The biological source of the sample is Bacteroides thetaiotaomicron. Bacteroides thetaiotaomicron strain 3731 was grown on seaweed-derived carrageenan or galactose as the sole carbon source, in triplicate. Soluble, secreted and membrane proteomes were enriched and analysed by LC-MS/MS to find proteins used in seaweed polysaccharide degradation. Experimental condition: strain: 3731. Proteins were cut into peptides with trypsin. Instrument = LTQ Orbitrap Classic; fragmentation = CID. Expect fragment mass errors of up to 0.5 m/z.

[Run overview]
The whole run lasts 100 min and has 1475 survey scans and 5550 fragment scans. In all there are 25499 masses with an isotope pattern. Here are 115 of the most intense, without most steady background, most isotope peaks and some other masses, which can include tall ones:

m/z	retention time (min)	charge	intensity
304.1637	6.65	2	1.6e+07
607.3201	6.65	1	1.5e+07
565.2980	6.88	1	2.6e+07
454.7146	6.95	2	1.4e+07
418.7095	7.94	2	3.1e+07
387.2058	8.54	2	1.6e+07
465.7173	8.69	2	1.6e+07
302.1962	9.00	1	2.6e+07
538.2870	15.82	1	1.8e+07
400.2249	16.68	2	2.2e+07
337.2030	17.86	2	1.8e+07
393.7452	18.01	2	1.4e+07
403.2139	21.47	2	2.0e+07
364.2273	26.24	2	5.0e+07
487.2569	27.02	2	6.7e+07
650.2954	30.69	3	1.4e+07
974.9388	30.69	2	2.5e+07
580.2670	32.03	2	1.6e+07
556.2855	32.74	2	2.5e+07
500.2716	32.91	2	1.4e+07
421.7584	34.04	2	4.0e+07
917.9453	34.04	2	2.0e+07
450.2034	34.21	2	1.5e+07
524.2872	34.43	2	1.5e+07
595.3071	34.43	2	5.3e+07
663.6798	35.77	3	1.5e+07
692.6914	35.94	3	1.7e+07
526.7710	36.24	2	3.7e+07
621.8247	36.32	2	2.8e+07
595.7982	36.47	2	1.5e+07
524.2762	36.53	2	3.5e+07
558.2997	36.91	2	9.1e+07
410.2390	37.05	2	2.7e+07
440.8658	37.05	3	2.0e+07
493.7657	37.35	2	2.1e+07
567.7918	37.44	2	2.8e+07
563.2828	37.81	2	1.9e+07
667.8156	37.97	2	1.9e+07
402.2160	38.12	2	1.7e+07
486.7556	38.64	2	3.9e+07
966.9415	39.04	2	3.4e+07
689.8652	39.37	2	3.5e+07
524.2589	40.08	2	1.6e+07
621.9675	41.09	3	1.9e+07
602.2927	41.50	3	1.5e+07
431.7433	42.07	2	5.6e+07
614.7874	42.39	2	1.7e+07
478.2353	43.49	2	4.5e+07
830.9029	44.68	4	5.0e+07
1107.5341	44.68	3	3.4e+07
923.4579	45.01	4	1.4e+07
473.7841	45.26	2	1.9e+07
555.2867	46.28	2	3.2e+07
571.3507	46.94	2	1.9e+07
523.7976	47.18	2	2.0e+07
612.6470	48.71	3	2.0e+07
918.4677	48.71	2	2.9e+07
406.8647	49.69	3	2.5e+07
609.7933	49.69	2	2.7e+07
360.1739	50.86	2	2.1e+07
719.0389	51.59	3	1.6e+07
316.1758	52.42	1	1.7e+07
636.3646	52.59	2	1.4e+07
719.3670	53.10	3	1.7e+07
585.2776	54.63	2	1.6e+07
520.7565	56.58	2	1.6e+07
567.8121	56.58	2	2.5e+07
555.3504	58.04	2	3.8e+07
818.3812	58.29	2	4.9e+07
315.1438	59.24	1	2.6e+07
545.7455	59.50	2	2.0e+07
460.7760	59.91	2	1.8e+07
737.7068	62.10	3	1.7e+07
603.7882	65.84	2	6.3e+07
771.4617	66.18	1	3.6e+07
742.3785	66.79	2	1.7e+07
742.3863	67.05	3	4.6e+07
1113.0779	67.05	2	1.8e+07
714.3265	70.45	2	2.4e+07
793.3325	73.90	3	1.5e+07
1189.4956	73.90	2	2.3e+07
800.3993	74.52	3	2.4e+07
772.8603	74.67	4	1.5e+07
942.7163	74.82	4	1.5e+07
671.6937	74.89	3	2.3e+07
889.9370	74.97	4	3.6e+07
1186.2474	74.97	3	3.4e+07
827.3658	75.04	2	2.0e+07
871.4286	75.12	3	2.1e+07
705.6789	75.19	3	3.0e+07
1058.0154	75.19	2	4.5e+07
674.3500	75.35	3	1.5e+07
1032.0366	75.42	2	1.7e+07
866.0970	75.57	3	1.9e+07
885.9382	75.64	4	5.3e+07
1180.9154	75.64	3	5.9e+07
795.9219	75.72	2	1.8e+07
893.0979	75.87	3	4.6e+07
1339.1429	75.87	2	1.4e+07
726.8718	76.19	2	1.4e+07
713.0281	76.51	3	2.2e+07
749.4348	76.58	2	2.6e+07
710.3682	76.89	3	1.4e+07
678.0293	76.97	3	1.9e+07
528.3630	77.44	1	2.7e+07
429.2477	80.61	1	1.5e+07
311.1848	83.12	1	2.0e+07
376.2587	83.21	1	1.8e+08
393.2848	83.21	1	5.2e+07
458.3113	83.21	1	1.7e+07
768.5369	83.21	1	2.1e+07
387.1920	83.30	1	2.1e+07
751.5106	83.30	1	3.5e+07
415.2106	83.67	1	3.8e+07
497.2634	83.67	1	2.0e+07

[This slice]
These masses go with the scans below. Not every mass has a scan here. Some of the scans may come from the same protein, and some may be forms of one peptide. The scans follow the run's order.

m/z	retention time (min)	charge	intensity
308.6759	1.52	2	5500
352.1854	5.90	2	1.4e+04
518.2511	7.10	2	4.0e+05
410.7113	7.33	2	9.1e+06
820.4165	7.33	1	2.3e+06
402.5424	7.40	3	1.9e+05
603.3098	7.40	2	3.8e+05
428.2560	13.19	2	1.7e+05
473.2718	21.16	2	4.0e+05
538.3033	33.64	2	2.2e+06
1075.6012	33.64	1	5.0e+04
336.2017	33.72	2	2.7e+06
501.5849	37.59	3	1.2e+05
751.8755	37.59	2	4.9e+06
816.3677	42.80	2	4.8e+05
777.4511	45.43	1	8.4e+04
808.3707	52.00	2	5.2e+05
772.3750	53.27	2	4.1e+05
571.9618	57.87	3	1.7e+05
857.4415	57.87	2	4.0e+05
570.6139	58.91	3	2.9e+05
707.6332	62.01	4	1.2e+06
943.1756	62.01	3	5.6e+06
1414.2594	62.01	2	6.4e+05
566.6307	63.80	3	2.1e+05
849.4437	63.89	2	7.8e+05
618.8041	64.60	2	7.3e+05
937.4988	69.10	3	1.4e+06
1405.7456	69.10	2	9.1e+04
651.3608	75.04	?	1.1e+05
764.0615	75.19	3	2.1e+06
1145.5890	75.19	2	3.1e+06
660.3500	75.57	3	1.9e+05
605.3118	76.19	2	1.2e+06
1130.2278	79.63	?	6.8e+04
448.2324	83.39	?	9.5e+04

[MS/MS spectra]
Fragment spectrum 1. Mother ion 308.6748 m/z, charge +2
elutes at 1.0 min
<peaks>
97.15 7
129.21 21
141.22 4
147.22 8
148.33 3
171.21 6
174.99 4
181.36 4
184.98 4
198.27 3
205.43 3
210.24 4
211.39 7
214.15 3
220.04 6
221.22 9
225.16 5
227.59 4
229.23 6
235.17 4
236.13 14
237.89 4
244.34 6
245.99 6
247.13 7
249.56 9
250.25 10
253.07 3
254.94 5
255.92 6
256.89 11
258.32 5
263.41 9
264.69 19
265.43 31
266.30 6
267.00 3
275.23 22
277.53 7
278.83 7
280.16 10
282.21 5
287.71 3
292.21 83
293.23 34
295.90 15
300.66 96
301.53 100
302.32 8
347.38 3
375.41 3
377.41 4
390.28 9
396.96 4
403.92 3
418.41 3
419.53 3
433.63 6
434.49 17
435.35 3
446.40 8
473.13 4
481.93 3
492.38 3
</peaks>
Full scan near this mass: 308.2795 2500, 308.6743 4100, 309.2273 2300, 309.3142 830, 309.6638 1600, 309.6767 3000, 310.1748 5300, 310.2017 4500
Candidate peptides: no confident match

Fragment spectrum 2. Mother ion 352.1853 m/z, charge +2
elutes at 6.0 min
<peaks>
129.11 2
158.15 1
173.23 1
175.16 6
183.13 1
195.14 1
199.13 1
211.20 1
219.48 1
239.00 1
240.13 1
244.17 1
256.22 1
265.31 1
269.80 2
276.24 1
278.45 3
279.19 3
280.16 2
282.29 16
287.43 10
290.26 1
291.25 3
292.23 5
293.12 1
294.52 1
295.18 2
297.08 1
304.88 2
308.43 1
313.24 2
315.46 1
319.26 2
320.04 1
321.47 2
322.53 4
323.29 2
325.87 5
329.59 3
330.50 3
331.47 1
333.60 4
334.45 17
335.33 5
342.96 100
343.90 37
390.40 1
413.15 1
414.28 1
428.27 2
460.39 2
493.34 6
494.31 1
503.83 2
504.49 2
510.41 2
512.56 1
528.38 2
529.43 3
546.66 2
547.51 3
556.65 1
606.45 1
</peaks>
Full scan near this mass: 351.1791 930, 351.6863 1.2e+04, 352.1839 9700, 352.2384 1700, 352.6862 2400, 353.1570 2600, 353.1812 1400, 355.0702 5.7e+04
Candidate peptides: no peptide assigned

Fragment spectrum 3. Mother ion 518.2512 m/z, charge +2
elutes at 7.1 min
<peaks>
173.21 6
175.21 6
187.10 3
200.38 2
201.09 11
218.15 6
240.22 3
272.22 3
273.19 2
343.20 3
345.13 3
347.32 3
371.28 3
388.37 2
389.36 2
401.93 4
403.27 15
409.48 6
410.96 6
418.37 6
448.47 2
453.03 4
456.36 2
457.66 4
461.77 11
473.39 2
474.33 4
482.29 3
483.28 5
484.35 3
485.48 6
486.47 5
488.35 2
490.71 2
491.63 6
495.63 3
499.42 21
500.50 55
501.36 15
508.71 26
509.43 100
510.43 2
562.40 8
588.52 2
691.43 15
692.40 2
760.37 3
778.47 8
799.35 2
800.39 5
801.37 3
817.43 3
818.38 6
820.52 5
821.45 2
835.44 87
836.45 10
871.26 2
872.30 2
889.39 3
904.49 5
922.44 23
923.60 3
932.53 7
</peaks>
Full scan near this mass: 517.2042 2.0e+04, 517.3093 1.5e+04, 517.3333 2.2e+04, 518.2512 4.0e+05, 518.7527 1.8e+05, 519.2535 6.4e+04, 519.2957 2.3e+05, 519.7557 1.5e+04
Candidate peptides:
* LSGSENTEAK (very high, 99%)
Annotation: 218.15 -> y2+, 347.32 -> y3+, 448.47 -> y4+, 562.40 -> y5+, 691.43 -> y6+, 778.47 -> y7+, 835.44 -> y8+, 922.44 -> y9+, 461.77 -> y9++, 201.09 -> b2+, 345.13 -> b4+, 474.33 -> b5+, 889.39 -> b9+, 760.37 -> y7-H2O+, 817.43 -> y8-H2O+, 904.49 -> y9-H2O+, 240.22 -> b3-H2O+, 456.36 -> b5-H2O+, 800.39 -> b8-H2O+, 173.21 -> a2+, 509.43 -> precursor-H2O++, 692.40 -> y6+ 13C, 836.45 -> y8+ 13C, 923.60 -> y9+ 13C

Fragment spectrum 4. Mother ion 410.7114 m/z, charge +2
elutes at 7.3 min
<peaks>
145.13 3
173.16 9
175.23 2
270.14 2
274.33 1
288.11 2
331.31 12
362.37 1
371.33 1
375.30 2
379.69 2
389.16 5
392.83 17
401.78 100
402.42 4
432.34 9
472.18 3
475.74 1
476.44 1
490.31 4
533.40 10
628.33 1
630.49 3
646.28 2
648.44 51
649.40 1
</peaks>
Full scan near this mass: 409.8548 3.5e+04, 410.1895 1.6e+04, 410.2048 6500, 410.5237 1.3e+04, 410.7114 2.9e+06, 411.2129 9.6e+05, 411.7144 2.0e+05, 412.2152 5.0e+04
Candidate peptides:
* ATDTTGVR (very high, 99%)
Annotation: 175.23 -> y1+, 274.33 -> y2+, 331.31 -> y3+, 432.34 -> y4+, 533.40 -> y5+, 648.44 -> y6+, 375.30 -> y7++, 173.16 -> b2+, 288.11 -> b3+, 389.16 -> b4+, 490.31 -> b5+, 646.28 -> b7+, 630.49 -> y6-H2O+, 270.14 -> b3-H2O+, 472.18 -> b5-H2O+, 628.33 -> b7-H2O+, 145.13 -> a2+, 401.78 -> precursor-H2O++, 649.40 -> y6+ 13C

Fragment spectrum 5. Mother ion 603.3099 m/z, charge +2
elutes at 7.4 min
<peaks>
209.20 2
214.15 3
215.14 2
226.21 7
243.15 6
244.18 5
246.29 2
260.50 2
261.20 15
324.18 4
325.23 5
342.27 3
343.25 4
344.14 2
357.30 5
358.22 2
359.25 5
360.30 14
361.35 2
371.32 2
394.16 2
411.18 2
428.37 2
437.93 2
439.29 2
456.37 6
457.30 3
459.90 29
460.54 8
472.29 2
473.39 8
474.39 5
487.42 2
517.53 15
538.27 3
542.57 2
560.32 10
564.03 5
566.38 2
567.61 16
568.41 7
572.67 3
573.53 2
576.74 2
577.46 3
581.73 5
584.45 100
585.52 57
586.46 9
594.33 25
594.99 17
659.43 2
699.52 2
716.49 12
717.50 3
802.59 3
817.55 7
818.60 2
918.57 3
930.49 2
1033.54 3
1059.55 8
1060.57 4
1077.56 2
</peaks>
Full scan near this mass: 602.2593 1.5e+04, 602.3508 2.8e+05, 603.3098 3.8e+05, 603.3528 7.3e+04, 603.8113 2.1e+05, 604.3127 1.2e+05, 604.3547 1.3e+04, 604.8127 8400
Relative to scan 4, the neutral mass is about 385.20 Da heavier. Shifted by that mass: scan 4's y1+ to 560.32 (y4+ here), y2+ to 659.43 (y5+ here), y3+ to 716.49 (y6+ here), y4+ to 817.55 (y7+ here), y5+ to 918.57 (y8+ here).
Candidate peptides:
* ATDTTGVRQEK (very high, 99%)
Annotation: 560.32 -> y4+, 659.43 -> y5+, 716.49 -> y6+, 817.55 -> y7+, 918.57 -> y8+, 459.90 -> y8++, 1033.54 -> y9+, 517.53 -> y9++, 802.59 -> b8+, 930.49 -> b9+, 1059.55 -> b10+, 699.52 -> y6-NH3+, 472.29 -> b5-H2O+, 594.33 -> precursor-H2O++, 717.50 -> y6+ 13C, 818.60 -> y7+ 13C, 1060.57 -> b10+ 13C

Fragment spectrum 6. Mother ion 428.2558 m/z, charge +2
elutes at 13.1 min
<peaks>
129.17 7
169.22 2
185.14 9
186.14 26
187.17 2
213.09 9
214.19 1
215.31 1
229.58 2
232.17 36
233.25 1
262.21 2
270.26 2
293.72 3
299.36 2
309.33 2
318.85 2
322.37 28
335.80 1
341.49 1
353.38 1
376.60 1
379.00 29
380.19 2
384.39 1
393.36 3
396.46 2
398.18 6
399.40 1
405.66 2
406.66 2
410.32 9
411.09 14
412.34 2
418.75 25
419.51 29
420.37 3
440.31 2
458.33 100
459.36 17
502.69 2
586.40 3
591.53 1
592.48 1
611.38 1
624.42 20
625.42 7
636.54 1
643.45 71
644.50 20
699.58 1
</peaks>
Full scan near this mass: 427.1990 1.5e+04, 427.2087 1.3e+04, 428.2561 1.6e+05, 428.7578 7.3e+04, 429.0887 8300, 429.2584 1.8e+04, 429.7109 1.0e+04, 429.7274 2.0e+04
Candidate peptides:
* VLGKPEGR (very high, 99%)
Annotation: 232.17 -> y2+, 458.33 -> y4+, 586.40 -> y5+, 293.72 -> y5++, 643.45 -> y6+, 322.37 -> y6++, 379.00 -> y7++, 213.09 -> b2+, 270.26 -> b3+, 398.18 -> b4+, 624.42 -> b6+, 185.14 -> a2+, 419.51 -> precursor-H2O++, 459.36 -> y4+ 13C, 644.50 -> y6+ 13C

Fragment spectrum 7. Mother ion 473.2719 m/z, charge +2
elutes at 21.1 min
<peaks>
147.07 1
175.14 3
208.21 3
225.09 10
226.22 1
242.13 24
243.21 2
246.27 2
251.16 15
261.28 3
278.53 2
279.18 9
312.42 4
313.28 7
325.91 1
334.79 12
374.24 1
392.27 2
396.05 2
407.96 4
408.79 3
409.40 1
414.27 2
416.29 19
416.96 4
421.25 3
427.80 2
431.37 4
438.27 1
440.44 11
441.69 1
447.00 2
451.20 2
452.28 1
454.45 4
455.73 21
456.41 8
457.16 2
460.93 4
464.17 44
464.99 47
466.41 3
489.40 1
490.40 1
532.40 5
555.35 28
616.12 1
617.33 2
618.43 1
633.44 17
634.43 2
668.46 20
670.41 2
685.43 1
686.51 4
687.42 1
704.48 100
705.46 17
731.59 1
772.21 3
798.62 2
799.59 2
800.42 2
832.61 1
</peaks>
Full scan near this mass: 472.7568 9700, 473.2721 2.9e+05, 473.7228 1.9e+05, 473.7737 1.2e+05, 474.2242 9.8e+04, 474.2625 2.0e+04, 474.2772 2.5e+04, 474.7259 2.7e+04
Candidate peptides:
* LQATTGLNK (very high, 99%)
Annotation: 261.28 -> y2+, 431.37 -> y4+, 532.40 -> y5+, 633.44 -> y6+, 704.48 -> y7+, 416.96 -> y8++, 242.13 -> b2+, 313.28 -> b3+, 799.59 -> b8+, 686.51 -> y7-H2O+, 225.09 -> b2-NH3+, 555.35 -> b6-NH3+, 668.46 -> b7-NH3+, 464.17 -> precursor-H2O++, 634.43 -> y6+ 13C, 705.46 -> y7+ 13C

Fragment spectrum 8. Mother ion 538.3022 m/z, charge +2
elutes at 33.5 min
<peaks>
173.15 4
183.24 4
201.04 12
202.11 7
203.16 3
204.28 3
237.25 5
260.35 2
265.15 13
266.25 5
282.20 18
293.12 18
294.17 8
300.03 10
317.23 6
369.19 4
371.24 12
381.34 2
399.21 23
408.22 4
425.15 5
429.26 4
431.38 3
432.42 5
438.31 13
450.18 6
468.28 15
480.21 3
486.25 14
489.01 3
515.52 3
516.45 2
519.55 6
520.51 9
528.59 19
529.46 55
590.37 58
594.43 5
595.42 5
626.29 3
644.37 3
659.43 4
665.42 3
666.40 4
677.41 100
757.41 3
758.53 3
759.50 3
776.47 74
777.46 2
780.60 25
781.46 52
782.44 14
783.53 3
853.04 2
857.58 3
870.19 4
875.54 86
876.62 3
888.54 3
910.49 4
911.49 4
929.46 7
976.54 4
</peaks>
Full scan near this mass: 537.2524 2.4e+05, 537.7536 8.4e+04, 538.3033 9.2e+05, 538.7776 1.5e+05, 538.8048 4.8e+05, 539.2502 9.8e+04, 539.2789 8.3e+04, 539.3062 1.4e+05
Candidate peptides:
* VTVVSGTDGLK (very high, 99%)
Annotation: 260.35 -> y2+, 317.23 -> y3+, 432.42 -> y4+, 590.37 -> y6+, 677.41 -> y7+, 776.47 -> y8+, 875.54 -> y9+, 438.31 -> y9++, 976.54 -> y10+, 201.04 -> b2+, 300.03 -> b3+, 399.21 -> b4+, 486.25 -> b5+, 644.37 -> b7+, 929.46 -> b10+, 659.43 -> y7-H2O+, 758.53 -> y8-H2O+, 857.58 -> y9-H2O+, 183.24 -> b2-H2O+, 282.20 -> b3-H2O+, 381.34 -> b4-H2O+, 468.28 -> b5-H2O+, 626.29 -> b7-H2O+, 911.49 -> b10-H2O+, 173.15 -> a2+, 371.24 -> a4+, 529.46 -> precursor-H2O++, 777.46 -> y8+ 13C, 876.62 -> y9+ 13C

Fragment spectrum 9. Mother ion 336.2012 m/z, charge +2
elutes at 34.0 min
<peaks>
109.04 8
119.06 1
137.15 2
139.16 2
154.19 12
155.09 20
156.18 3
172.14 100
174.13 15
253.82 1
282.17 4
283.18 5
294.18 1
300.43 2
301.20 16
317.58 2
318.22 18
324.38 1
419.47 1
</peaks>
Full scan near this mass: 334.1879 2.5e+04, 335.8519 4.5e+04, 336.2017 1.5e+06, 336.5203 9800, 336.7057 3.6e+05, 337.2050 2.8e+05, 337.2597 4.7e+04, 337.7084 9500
Candidate peptides: no peptide assigned

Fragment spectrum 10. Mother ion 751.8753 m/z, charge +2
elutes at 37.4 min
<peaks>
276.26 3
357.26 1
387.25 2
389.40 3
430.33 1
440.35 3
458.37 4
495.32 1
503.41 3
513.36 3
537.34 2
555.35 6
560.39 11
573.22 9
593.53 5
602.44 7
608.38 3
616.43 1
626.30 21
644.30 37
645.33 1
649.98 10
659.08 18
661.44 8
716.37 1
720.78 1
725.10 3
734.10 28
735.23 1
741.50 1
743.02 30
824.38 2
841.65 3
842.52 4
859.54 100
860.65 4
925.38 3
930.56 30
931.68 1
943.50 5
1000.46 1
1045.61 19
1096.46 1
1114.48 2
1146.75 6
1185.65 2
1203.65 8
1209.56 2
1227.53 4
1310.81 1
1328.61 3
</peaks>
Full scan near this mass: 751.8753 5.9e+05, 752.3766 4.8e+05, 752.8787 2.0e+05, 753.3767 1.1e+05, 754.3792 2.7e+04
Candidate peptides:
* ADIGTDAPTTGNLTR (very high, 99%)
Annotation: 276.26 -> y2+, 389.40 -> y3+, 503.41 -> y4+, 560.39 -> y5+, 661.44 -> y6+, 859.54 -> y8+, 930.56 -> y9+, 1045.61 -> y10+, 1146.75 -> y11+, 1203.65 -> y12+, 602.44 -> y12++, 659.08 -> y13++, 357.26 -> b4+, 458.37 -> b5+, 573.22 -> b6+, 644.30 -> b7+, 741.50 -> b8+, 943.50 -> b10+, 1227.53 -> b13+, 1328.61 -> b14+, 841.65 -> y8-H2O+, 1185.65 -> y12-H2O+, 593.53 -> y12-H2O++, 649.98 -> y13-H2O++, 440.35 -> b5-H2O+, 555.35 -> b6-H2O+, 626.30 -> b7-H2O+, 925.38 -> b10-H2O+, 1209.56 -> b13-H2O+, 743.02 -> precursor-H2O++, 645.33 -> b7+ 13C, 860.65 -> y8+ 13C, 931.68 -> y9+ 13C

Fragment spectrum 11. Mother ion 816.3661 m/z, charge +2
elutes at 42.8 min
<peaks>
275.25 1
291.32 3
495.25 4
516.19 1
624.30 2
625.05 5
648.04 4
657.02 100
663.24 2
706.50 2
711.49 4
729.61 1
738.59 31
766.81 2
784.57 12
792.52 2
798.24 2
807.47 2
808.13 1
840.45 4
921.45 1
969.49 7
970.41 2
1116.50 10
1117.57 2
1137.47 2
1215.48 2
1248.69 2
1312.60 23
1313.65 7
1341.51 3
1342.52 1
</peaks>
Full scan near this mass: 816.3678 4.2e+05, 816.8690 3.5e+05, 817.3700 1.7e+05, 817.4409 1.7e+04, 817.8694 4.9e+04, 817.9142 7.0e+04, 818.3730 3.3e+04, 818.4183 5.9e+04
Candidate peptides:
* VGYPVM[Oxidation]EESEGFSGK (very high, 99%)
Annotation: 291.32 -> y3+, 495.25 -> y5+, 624.30 -> y6+, 711.49 -> y7+, 840.45 -> y8+, 969.49 -> y9+, 1116.50 -> y10+, 1215.48 -> y11+, 1312.60 -> y12+, 657.02 -> y12++, 738.59 -> y13++, 921.45 -> b8+, 1137.47 -> b10+, 1341.51 -> b12+, 648.04 -> y12-H2O++, 970.41 -> y9+ 13C, 1117.57 -> y10+ 13C, 1342.52 -> b12+ 13C

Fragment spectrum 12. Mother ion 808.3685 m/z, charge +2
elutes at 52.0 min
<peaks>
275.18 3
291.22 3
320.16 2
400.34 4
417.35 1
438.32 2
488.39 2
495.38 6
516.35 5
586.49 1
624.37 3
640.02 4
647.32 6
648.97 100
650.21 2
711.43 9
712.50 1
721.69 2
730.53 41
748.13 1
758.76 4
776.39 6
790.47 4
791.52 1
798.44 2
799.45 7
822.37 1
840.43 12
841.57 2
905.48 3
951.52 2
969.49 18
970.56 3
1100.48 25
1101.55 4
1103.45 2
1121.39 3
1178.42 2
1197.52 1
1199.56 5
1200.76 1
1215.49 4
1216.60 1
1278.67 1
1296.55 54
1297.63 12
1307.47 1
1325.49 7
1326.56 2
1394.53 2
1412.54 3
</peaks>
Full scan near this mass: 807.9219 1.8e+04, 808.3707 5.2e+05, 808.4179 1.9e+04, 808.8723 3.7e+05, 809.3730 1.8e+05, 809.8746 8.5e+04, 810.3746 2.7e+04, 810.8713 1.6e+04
Against scan 11, this peptide measures about 16.00 Da lighter. Recurring here: that scan's y3+, y5+, y6+, y7+, y8+ and y9+. Shifted by that mass: scan 11's b8+ to 905.48, b10+ to 1121.39, b12+ to 1325.49, y10+ to 1100.48, y11+ to 1199.56.
Candidate peptides:
* VGYPVMEESEGFSGK (very high, 99%)
Annotation: 291.22 -> y3+, 438.32 -> y4+, 495.38 -> y5+, 624.37 -> y6+, 711.43 -> y7+, 840.43 -> y8+, 969.49 -> y9+, 1100.48 -> y10+, 1199.56 -> y11+, 1296.55 -> y12+, 648.97 -> y12++, 730.53 -> y13++, 320.16 -> b3+, 516.35 -> b5+, 647.32 -> b6+, 776.39 -> b7+, 905.48 -> b8+, 1121.39 -> b10+, 1325.49 -> b12+, 1412.54 -> b13+, 822.37 -> y8-H2O+, 640.02 -> y12-H2O++, 799.45 -> precursor-H2O++, 712.50 -> y7+ 13C, 841.57 -> y8+ 13C, 970.56 -> y9+ 13C, 1101.55 -> y10+ 13C, 1200.76 -> y11+ 13C, 1297.63 -> y12+ 13C, 1326.56 -> b12+ 13C

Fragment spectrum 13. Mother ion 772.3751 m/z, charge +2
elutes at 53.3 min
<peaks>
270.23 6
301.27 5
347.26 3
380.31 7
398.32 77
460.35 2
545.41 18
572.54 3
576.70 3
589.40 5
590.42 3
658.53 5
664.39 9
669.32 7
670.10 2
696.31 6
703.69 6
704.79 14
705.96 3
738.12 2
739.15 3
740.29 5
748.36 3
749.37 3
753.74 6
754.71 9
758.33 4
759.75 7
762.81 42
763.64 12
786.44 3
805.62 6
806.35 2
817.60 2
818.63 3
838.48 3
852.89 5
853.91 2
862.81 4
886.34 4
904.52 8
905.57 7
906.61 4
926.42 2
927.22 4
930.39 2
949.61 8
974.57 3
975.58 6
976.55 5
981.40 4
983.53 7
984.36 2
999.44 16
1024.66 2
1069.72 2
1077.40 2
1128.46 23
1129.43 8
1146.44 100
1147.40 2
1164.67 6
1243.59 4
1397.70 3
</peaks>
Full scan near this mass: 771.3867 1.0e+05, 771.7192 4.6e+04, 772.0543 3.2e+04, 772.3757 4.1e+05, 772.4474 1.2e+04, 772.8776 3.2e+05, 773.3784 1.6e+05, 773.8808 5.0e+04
Candidate peptides:
* SEYSQYQIFPPGK (very high, 99%)
Annotation: 301.27 -> y3+, 398.32 -> y4+, 545.41 -> y5+, 658.53 -> y6+, 786.44 -> y7+, 949.61 -> y8+, 1164.67 -> y10+, 664.39 -> y11++, 758.33 -> b6+, 886.34 -> b7+, 999.44 -> b8+, 1146.44 -> b9+, 1243.59 -> b10+, 1397.70 -> b12+, 740.29 -> b6-H2O+, 1128.46 -> b9-H2O+, 1129.43 -> b9-H2O+ 13C, 1147.40 -> b9+ 13C

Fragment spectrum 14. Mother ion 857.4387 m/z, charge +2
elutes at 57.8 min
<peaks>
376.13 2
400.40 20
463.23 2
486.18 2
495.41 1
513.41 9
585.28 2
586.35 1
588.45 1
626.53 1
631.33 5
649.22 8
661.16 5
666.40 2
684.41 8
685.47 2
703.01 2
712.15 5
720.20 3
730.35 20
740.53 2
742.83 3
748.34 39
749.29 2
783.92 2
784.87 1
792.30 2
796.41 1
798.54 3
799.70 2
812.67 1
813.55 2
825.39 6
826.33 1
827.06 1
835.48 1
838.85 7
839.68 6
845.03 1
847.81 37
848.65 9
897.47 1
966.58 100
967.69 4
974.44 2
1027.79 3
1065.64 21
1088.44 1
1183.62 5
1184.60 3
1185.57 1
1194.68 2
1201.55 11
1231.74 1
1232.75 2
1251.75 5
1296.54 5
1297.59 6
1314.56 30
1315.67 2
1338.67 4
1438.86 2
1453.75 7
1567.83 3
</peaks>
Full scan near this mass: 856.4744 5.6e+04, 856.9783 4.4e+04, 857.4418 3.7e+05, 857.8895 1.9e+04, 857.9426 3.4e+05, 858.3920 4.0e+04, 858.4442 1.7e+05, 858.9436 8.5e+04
Candidate peptides:
* LM[Oxidation]DSGEVPENILPGVK (very high, 99%)
Annotation: 400.40 -> y4+, 513.41 -> y5+, 740.53 -> y7+, 966.58 -> y9+, 1065.64 -> y10+, 1251.75 -> y12+, 1338.67 -> y13+, 1453.75 -> y14+, 649.22 -> b6+, 748.34 -> b7+, 974.44 -> b9+, 1088.44 -> b10+, 1201.55 -> b11+, 1314.56 -> b12+, 1567.83 -> b15+, 631.33 -> b6-H2O+, 730.35 -> b7-H2O+, 1183.62 -> b11-H2O+, 1296.54 -> b12-H2O+, 1297.59 -> b12-NH3+, 720.20 -> a7+, 749.29 -> b7+ 13C, 967.69 -> y9+ 13C, 1315.67 -> b12+ 13C

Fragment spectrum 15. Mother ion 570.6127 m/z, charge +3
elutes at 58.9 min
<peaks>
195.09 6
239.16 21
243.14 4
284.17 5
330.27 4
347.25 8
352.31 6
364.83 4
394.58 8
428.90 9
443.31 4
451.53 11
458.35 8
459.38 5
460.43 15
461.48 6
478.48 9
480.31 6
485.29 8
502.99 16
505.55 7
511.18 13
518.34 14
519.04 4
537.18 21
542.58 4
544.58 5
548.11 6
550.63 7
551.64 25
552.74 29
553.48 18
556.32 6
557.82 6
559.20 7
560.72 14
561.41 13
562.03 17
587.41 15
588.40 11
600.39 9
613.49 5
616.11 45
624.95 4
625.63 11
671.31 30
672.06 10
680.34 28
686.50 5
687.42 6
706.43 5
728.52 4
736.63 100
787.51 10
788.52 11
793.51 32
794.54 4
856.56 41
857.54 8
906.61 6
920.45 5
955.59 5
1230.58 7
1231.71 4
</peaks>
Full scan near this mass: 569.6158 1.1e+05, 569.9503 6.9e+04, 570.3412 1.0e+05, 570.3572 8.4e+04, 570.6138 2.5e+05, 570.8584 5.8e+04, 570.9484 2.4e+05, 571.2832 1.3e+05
Candidate peptides:
* THLQPEFEKDYFR (very high, 99%)
Annotation: 485.29 -> y3+, 243.14 -> y3++, 600.39 -> y4+, 728.52 -> y5+, 502.99 -> y7++, 1230.58 -> y9+, 616.11 -> y9++, 736.63 -> y11++, 537.18 -> y12+++, 239.16 -> b2+, 352.31 -> b3+, 480.31 -> b4+, 706.43 -> b6+, 613.49 -> b10++, 671.31 -> y10-NH3++ or y10-H2O++, 1231.71 -> y9+ 13C

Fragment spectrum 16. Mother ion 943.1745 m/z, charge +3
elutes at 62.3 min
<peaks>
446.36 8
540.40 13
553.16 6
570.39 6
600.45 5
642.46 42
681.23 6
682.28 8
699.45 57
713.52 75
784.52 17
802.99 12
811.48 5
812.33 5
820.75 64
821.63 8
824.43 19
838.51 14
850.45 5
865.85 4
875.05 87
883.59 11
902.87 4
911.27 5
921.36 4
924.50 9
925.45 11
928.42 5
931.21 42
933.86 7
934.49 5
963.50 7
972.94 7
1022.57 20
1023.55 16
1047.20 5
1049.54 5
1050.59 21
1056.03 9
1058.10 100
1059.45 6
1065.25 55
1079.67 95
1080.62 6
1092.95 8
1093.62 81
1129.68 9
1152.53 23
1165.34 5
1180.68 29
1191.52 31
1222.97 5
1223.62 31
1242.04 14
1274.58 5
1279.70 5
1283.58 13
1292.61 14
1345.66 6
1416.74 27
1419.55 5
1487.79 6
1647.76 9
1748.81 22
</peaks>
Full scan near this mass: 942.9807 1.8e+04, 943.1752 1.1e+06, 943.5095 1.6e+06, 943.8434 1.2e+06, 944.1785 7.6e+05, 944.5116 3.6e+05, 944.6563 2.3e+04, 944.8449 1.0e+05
Candidate peptides:
* QQELAEPQVEAPVEVTPVVAAPVTTPK (very high, 99%)
Annotation: 446.36 -> y4+, 642.46 -> y6+, 713.52 -> y7+, 784.52 -> y8+, 883.59 -> y9+, 1079.67 -> y11+, 540.40 -> y11++, 1180.68 -> y12+, 1279.70 -> y13+, 802.99 -> y16++, 838.51 -> y17++, 1065.25 -> y21++, 1129.68 -> y22++, 1165.34 -> y23++, 570.39 -> b5+, 699.45 -> b6+, 924.50 -> b8+, 1152.53 -> b10+, 1223.62 -> b11+, 1647.76 -> b15+, 824.43 -> b15++, 1748.81 -> b16+, 875.05 -> b16++, 972.94 -> b18++, 1022.57 -> b19++, 1058.10 -> b20++, 1093.62 -> b21++, 1191.52 -> b23++, 1242.04 -> b24++, 1056.03 -> y21-H2O++, 682.28 -> b6-NH3+, 1292.61 -> b25++ or a12+, 1080.62 -> y11+ 13C

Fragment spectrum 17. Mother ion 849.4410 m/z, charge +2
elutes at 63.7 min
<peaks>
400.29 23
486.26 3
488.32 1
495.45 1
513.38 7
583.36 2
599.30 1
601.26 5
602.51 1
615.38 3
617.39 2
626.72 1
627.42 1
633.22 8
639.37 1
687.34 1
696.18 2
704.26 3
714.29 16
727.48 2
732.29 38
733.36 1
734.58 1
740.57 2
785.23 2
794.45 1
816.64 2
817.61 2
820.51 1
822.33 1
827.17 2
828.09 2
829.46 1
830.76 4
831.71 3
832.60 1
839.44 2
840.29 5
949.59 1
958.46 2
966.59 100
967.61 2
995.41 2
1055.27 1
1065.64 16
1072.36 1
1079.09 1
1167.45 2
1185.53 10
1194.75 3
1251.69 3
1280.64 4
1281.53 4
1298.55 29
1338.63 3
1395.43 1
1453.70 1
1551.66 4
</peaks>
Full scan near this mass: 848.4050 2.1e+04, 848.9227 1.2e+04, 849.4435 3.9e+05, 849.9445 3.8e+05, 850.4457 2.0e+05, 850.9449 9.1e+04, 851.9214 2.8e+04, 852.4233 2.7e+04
Against scan 14, this peptide measures about 16.00 Da lighter. Shared peaks include scan 14's y4+, y5+, y9+, y10+, y12+ and y13+. Shifted by that mass: that scan's b6+ to 633.22, b7+ to 732.29, b11+ to 1185.53, b12+ to 1298.55, b15+ to 1551.66.
Candidate peptides:
* LMDSGEVPENILPGVK (very high, 99%)
Annotation: 400.29 -> y4+, 513.38 -> y5+, 966.59 -> y9+, 1065.64 -> y10+, 1194.75 -> y11+, 1251.69 -> y12+, 1338.63 -> y13+, 633.22 -> b6+, 732.29 -> b7+, 1185.53 -> b11+, 1298.55 -> b12+, 1551.66 -> b15+, 486.26 -> b5-H2O+, 615.38 -> b6-H2O+, 714.29 -> b7-H2O+, 1280.64 -> b12-H2O+, 704.26 -> a7+, 840.29 -> precursor-H2O++, 733.36 -> b7+ 13C, 967.61 -> y9+ 13C

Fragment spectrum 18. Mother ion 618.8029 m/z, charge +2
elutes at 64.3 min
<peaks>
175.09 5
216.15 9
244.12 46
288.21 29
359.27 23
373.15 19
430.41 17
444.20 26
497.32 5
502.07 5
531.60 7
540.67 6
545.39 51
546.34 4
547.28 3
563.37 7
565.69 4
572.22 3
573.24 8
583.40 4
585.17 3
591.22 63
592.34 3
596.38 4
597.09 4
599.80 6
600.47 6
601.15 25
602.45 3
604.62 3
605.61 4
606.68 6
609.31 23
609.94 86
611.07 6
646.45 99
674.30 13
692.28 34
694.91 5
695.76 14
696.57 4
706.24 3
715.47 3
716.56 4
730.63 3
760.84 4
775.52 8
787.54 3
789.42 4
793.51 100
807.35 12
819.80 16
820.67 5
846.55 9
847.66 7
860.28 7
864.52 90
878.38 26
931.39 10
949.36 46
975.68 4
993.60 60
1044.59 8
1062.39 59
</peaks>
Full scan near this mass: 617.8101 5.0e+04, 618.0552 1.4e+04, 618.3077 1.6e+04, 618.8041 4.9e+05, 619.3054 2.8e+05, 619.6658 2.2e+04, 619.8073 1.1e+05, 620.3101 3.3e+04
Candidate peptides:
* GWEAFTDAAIR (very high, 99%)
Annotation: 175.09 -> y1+, 288.21 -> y2+, 359.27 -> y3+, 430.41 -> y4+, 545.39 -> y5+, 646.45 -> y6+, 793.51 -> y7+, 864.52 -> y8+, 993.60 -> y9+, 497.32 -> y9++, 244.12 -> b2+, 373.15 -> b3+, 444.20 -> b4+, 591.22 -> b5+, 692.28 -> b6+, 807.35 -> b7+, 878.38 -> b8+, 949.36 -> b9+, 1062.39 -> b10+, 775.52 -> y7-H2O+, 846.55 -> y8-H2O+, 573.24 -> b5-H2O+, 674.30 -> b6-H2O+, 789.42 -> b7-H2O+, 860.28 -> b8-H2O+, 931.39 -> b9-H2O+, 1044.59 -> b10-H2O+, 216.15 -> a2+, 563.37 -> a5+, 609.94 -> precursor-H2O++, 546.34 -> y5+ 13C, 592.34 -> b5+ 13C

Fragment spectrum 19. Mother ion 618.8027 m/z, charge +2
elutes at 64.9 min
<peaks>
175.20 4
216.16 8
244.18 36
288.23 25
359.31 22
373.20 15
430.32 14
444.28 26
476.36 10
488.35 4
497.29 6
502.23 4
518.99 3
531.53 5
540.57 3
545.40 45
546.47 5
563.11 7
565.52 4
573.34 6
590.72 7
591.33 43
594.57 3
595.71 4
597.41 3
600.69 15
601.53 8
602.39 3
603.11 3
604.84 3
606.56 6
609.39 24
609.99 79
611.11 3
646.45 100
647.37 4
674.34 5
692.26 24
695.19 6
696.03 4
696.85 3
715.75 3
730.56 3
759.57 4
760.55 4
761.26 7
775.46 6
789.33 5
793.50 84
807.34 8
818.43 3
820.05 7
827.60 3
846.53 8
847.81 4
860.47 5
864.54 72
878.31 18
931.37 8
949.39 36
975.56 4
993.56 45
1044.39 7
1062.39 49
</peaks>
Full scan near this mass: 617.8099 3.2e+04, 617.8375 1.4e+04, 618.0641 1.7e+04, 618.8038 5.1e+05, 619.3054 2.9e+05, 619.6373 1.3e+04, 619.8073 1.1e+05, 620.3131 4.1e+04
The same precursor as scan 18. The peaks in common include that scan's y3+, y4+, y5+, y6+, y7+, y8+, y9+ and y9++.
Candidate peptides:
* GWEAFTDAAIR (very high, 99%)
Annotation: 175.20 -> y1+, 288.23 -> y2+, 359.31 -> y3+, 430.32 -> y4+, 545.40 -> y5+, 646.45 -> y6+, 793.50 -> y7+, 864.54 -> y8+, 993.56 -> y9+, 497.29 -> y9++, 244.18 -> b2+, 373.20 -> b3+, 444.28 -> b4+, 591.33 -> b5+, 692.26 -> b6+, 807.34 -> b7+, 878.31 -> b8+, 949.39 -> b9+, 775.46 -> y7-H2O+, 846.53 -> y8-H2O+, 975.56 -> y9-H2O+, 573.34 -> b5-H2O+, 674.34 -> b6-H2O+, 789.33 -> b7-H2O+, 860.47 -> b8-H2O+, 931.37 -> b9-H2O+, 216.16 -> a2+, 609.99 -> precursor-H2O++, 546.47 -> y5+ 13C, 647.37 -> y6+ 13C

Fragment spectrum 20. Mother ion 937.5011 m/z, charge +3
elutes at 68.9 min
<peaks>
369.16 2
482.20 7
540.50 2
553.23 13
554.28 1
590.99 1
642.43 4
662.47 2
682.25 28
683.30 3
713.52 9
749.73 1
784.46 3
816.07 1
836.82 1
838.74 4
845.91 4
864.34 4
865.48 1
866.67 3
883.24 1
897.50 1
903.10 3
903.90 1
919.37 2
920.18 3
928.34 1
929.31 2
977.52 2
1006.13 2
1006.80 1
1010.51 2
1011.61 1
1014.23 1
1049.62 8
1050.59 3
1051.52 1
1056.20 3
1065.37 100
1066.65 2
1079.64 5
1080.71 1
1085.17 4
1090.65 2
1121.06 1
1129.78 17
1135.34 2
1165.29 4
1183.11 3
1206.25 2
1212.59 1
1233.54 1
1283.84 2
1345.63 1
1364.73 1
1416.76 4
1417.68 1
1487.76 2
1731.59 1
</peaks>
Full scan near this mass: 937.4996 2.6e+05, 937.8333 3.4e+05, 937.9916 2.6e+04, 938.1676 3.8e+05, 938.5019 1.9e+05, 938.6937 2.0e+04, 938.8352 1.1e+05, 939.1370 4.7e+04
Relative to scan 16, the neutral mass is about 17.02 Da lighter. The peaks in common include scan 16's y6+, y7+, y8+, y11+, y17++, y21++, y22++ and y23++. Moved by the same mass, divided by the ion's charge: that scan's b5+ to 553.23, b6+ to 682.25, b16++ to 866.67, b20++ to 1049.62, b21++ to 1085.17.
Candidate peptides:
* [Gln->pyro-Glu]-QQELAEPQVEAPVEVTPVVAAPVTTPK (very high, 99%)
Annotation: 642.43 -> y6+, 713.52 -> y7+, 784.46 -> y8+, 1079.64 -> y11+, 838.74 -> y17++, 903.10 -> y18++, 1065.37 -> y21++, 1129.78 -> y22++, 1165.29 -> y23++, 369.16 -> b3+, 482.20 -> b4+, 553.23 -> b5+, 682.25 -> b6+, 866.67 -> b16++, 1049.62 -> b20++, 1085.17 -> b21++, 1183.11 -> b23++, 1056.20 -> y21-H2O++, 554.28 -> b5+ 13C, 683.30 -> b6+ 13C, 1080.71 -> y11+ 13C

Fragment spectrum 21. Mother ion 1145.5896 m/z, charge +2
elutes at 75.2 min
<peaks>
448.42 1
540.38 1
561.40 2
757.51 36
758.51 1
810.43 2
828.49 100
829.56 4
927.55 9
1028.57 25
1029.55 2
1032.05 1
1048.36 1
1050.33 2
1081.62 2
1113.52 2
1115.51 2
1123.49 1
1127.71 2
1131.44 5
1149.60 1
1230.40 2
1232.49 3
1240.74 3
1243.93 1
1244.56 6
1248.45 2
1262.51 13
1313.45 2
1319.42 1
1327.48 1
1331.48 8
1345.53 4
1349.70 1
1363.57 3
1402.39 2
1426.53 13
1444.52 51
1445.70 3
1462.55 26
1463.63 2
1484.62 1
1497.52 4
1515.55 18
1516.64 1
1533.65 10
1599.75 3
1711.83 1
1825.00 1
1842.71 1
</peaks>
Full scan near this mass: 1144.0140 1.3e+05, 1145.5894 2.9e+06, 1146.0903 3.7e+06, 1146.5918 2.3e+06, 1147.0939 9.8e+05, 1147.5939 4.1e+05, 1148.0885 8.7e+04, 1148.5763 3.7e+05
Candidate peptides:
* ITDFTIDDEVITVAPVIDDAK (very high, 99%)
Annotation: 757.51 -> y7+, 828.49 -> y8+, 927.55 -> y9+, 1028.57 -> y10+, 1240.74 -> y12+, 1599.75 -> y15+, 1149.60 -> b10+, 1262.51 -> b11+, 1363.57 -> b12+, 1462.55 -> b13+, 1533.65 -> b14+, 1131.44 -> b10-H2O+, 1244.56 -> b11-H2O+, 1345.53 -> b12-H2O+, 1444.52 -> b13-H2O+, 1515.55 -> b14-H2O+, 758.51 -> y7+ 13C, 829.56 -> y8+ 13C, 1029.55 -> y10+ 13C, 1445.70 -> b13-H2O+ 13C, 1463.63 -> b13+ 13C, 1516.64 -> b14-H2O+ 13C

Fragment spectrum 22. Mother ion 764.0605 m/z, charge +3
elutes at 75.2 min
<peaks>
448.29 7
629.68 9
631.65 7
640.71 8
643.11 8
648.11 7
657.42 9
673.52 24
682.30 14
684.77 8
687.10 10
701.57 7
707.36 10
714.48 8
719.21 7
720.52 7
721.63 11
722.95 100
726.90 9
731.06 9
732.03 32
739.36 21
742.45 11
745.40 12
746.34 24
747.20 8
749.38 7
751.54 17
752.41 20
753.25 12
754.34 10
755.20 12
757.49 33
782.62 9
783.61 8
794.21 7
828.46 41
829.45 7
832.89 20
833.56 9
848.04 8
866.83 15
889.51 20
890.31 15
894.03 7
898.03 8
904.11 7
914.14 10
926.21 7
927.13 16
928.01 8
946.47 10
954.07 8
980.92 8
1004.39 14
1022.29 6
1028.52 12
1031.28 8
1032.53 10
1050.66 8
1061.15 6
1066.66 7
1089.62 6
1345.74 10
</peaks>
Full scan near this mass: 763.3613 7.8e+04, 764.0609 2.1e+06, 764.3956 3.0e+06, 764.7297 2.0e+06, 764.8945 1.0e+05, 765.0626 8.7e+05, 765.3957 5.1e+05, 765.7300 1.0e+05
Same neutral mass as scan 21, in a different charge state and at about the same time. Shared peaks include scan 21's y7+, y8+ and y10+.
Candidate peptides:
* ITDFTIDDEVITVAPVIDDAK (high, 90%)
Annotation: 448.29 -> y4+, 757.49 -> y7+, 828.46 -> y8+, 1028.52 -> y10+, 980.92 -> y18++, 682.30 -> b12++, 732.03 -> b13++, 739.36 -> y7-H2O+, 848.04 -> y16-H2O++, 1032.53 -> b9-H2O+, 722.95 -> b13-H2O++, 673.52 -> b12-H2O++ or b6-H2O+, 829.45 -> y8+ 13C

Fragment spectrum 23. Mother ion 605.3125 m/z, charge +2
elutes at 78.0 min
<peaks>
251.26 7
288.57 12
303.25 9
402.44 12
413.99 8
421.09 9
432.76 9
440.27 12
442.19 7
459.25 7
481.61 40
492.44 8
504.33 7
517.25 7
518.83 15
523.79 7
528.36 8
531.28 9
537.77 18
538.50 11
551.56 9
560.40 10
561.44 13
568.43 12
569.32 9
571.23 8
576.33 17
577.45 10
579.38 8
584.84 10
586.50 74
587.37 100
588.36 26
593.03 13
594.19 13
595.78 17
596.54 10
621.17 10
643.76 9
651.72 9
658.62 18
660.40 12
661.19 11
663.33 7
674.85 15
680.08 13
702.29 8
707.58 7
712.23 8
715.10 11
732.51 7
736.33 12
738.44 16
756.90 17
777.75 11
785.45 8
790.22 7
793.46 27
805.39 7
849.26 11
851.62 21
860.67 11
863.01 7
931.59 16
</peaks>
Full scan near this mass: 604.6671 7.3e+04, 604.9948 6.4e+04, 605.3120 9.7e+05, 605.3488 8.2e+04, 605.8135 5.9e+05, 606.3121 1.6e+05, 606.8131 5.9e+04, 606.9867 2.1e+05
Candidate peptides: not identified

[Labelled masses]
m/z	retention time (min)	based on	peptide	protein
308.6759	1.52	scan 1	unknown	-
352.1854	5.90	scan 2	unknown	-
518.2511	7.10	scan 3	LSGSENTEAK	Uncharacterized protein (A0A1H7VZA7)
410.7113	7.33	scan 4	ATDTTGVR	Cell division protein (A0A679HFE1)
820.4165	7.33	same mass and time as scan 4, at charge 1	ATDTTGVR	Cell division protein (A0A679HFE1)
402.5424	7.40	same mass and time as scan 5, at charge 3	ATDTTGVRQEK	Cell division protein (A0A679HFE1)
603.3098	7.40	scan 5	ATDTTGVRQEK	Cell division protein (A0A679HFE1)
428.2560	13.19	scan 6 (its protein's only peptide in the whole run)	VLGKPEGR	BT_1676 (rests on one peptide)
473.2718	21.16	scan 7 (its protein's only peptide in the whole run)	LQATTGLNK	Chloramphenicol acetyltransferase (A0A943DTB8) (rests on one peptide)
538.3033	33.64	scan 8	VTVVSGTDGLK	Cell division protein (A0A679HFE1)
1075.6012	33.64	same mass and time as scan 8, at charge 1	VTVVSGTDGLK	Cell division protein (A0A679HFE1)
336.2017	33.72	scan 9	unknown	-
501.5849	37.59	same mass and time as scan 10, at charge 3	ADIGTDAPTTGNLTR	ung
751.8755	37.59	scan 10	ADIGTDAPTTGNLTR	ung
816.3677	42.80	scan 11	VGYPVM[Oxidation]EESEGFSGK	Uncharacterized protein (A0A1H7VZA7)
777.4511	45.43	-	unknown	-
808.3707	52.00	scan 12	VGYPVMEESEGFSGK	Uncharacterized protein (A0A1H7VZA7)
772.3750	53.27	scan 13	SEYSQYQIFPPGK	ung
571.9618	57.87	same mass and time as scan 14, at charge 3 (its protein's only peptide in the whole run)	LM[Oxidation]DSGEVPENILPGVK	NAD(P)-dependent oxidoreductase (A0AA46U7V5) (rests on one peptide)
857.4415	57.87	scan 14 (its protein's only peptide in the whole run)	LM[Oxidation]DSGEVPENILPGVK	NAD(P)-dependent oxidoreductase (A0AA46U7V5) (rests on one peptide)
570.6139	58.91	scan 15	THLQPEFEKDYFR	ung
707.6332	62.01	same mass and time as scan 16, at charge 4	QQELAEPQVEAPVEVTPVVAAPVTTPK	Cell division protein (A0A679HFE1)
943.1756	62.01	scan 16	QQELAEPQVEAPVEVTPVVAAPVTTPK	Cell division protein (A0A679HFE1)
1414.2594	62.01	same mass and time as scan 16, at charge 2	QQELAEPQVEAPVEVTPVVAAPVTTPK	Cell division protein (A0A679HFE1)
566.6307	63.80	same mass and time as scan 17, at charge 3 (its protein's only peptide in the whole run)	LMDSGEVPENILPGVK	NAD(P)-dependent oxidoreductase (A0AA46U7V5) (rests on one peptide)
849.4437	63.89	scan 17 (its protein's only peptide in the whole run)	LMDSGEVPENILPGVK	NAD(P)-dependent oxidoreductase (A0AA46U7V5) (rests on one peptide)
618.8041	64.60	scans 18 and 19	GWEAFTDAAIR	ung
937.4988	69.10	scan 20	[Gln->pyro-Glu]-QQELAEPQVEAPVEVTPVVAAPVTTPK	Cell division protein (A0A679HFE1)
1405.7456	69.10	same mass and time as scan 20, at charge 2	[Gln->pyro-Glu]-QQELAEPQVEAPVEVTPVVAAPVTTPK	Cell division protein (A0A679HFE1)
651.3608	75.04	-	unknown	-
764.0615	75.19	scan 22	ITDFTIDDEVITVAPVIDDAK	Uncharacterized protein (A0A1H7VZA7)
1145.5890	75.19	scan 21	ITDFTIDDEVITVAPVIDDAK	Uncharacterized protein (A0A1H7VZA7)
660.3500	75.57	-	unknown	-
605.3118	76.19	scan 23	unknown	-
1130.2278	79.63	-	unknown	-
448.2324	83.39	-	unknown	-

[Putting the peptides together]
- Scans 3, 11, 12, 21 and 22: 3 peptides of Uncharacterized protein (DW011_11950, A0A1H7VZA7). These scans cover residues 158-188 and 307-321 of its 504 residues.
- Scans 4, 5, 8, 16 and 20: 4 peptides of Cell division protein (BatF92_16480, A0A679HFE1). These scans cover residues 38-86 of its 166 residues.
- Scans 10, 13, 15, 18 and 19: 4 peptides of Uracil-DNA glycosylase (ung, Q8A5V6). These scans cover residues 11-23, 31-43, 99-113 and 140-150 of its 220 residues.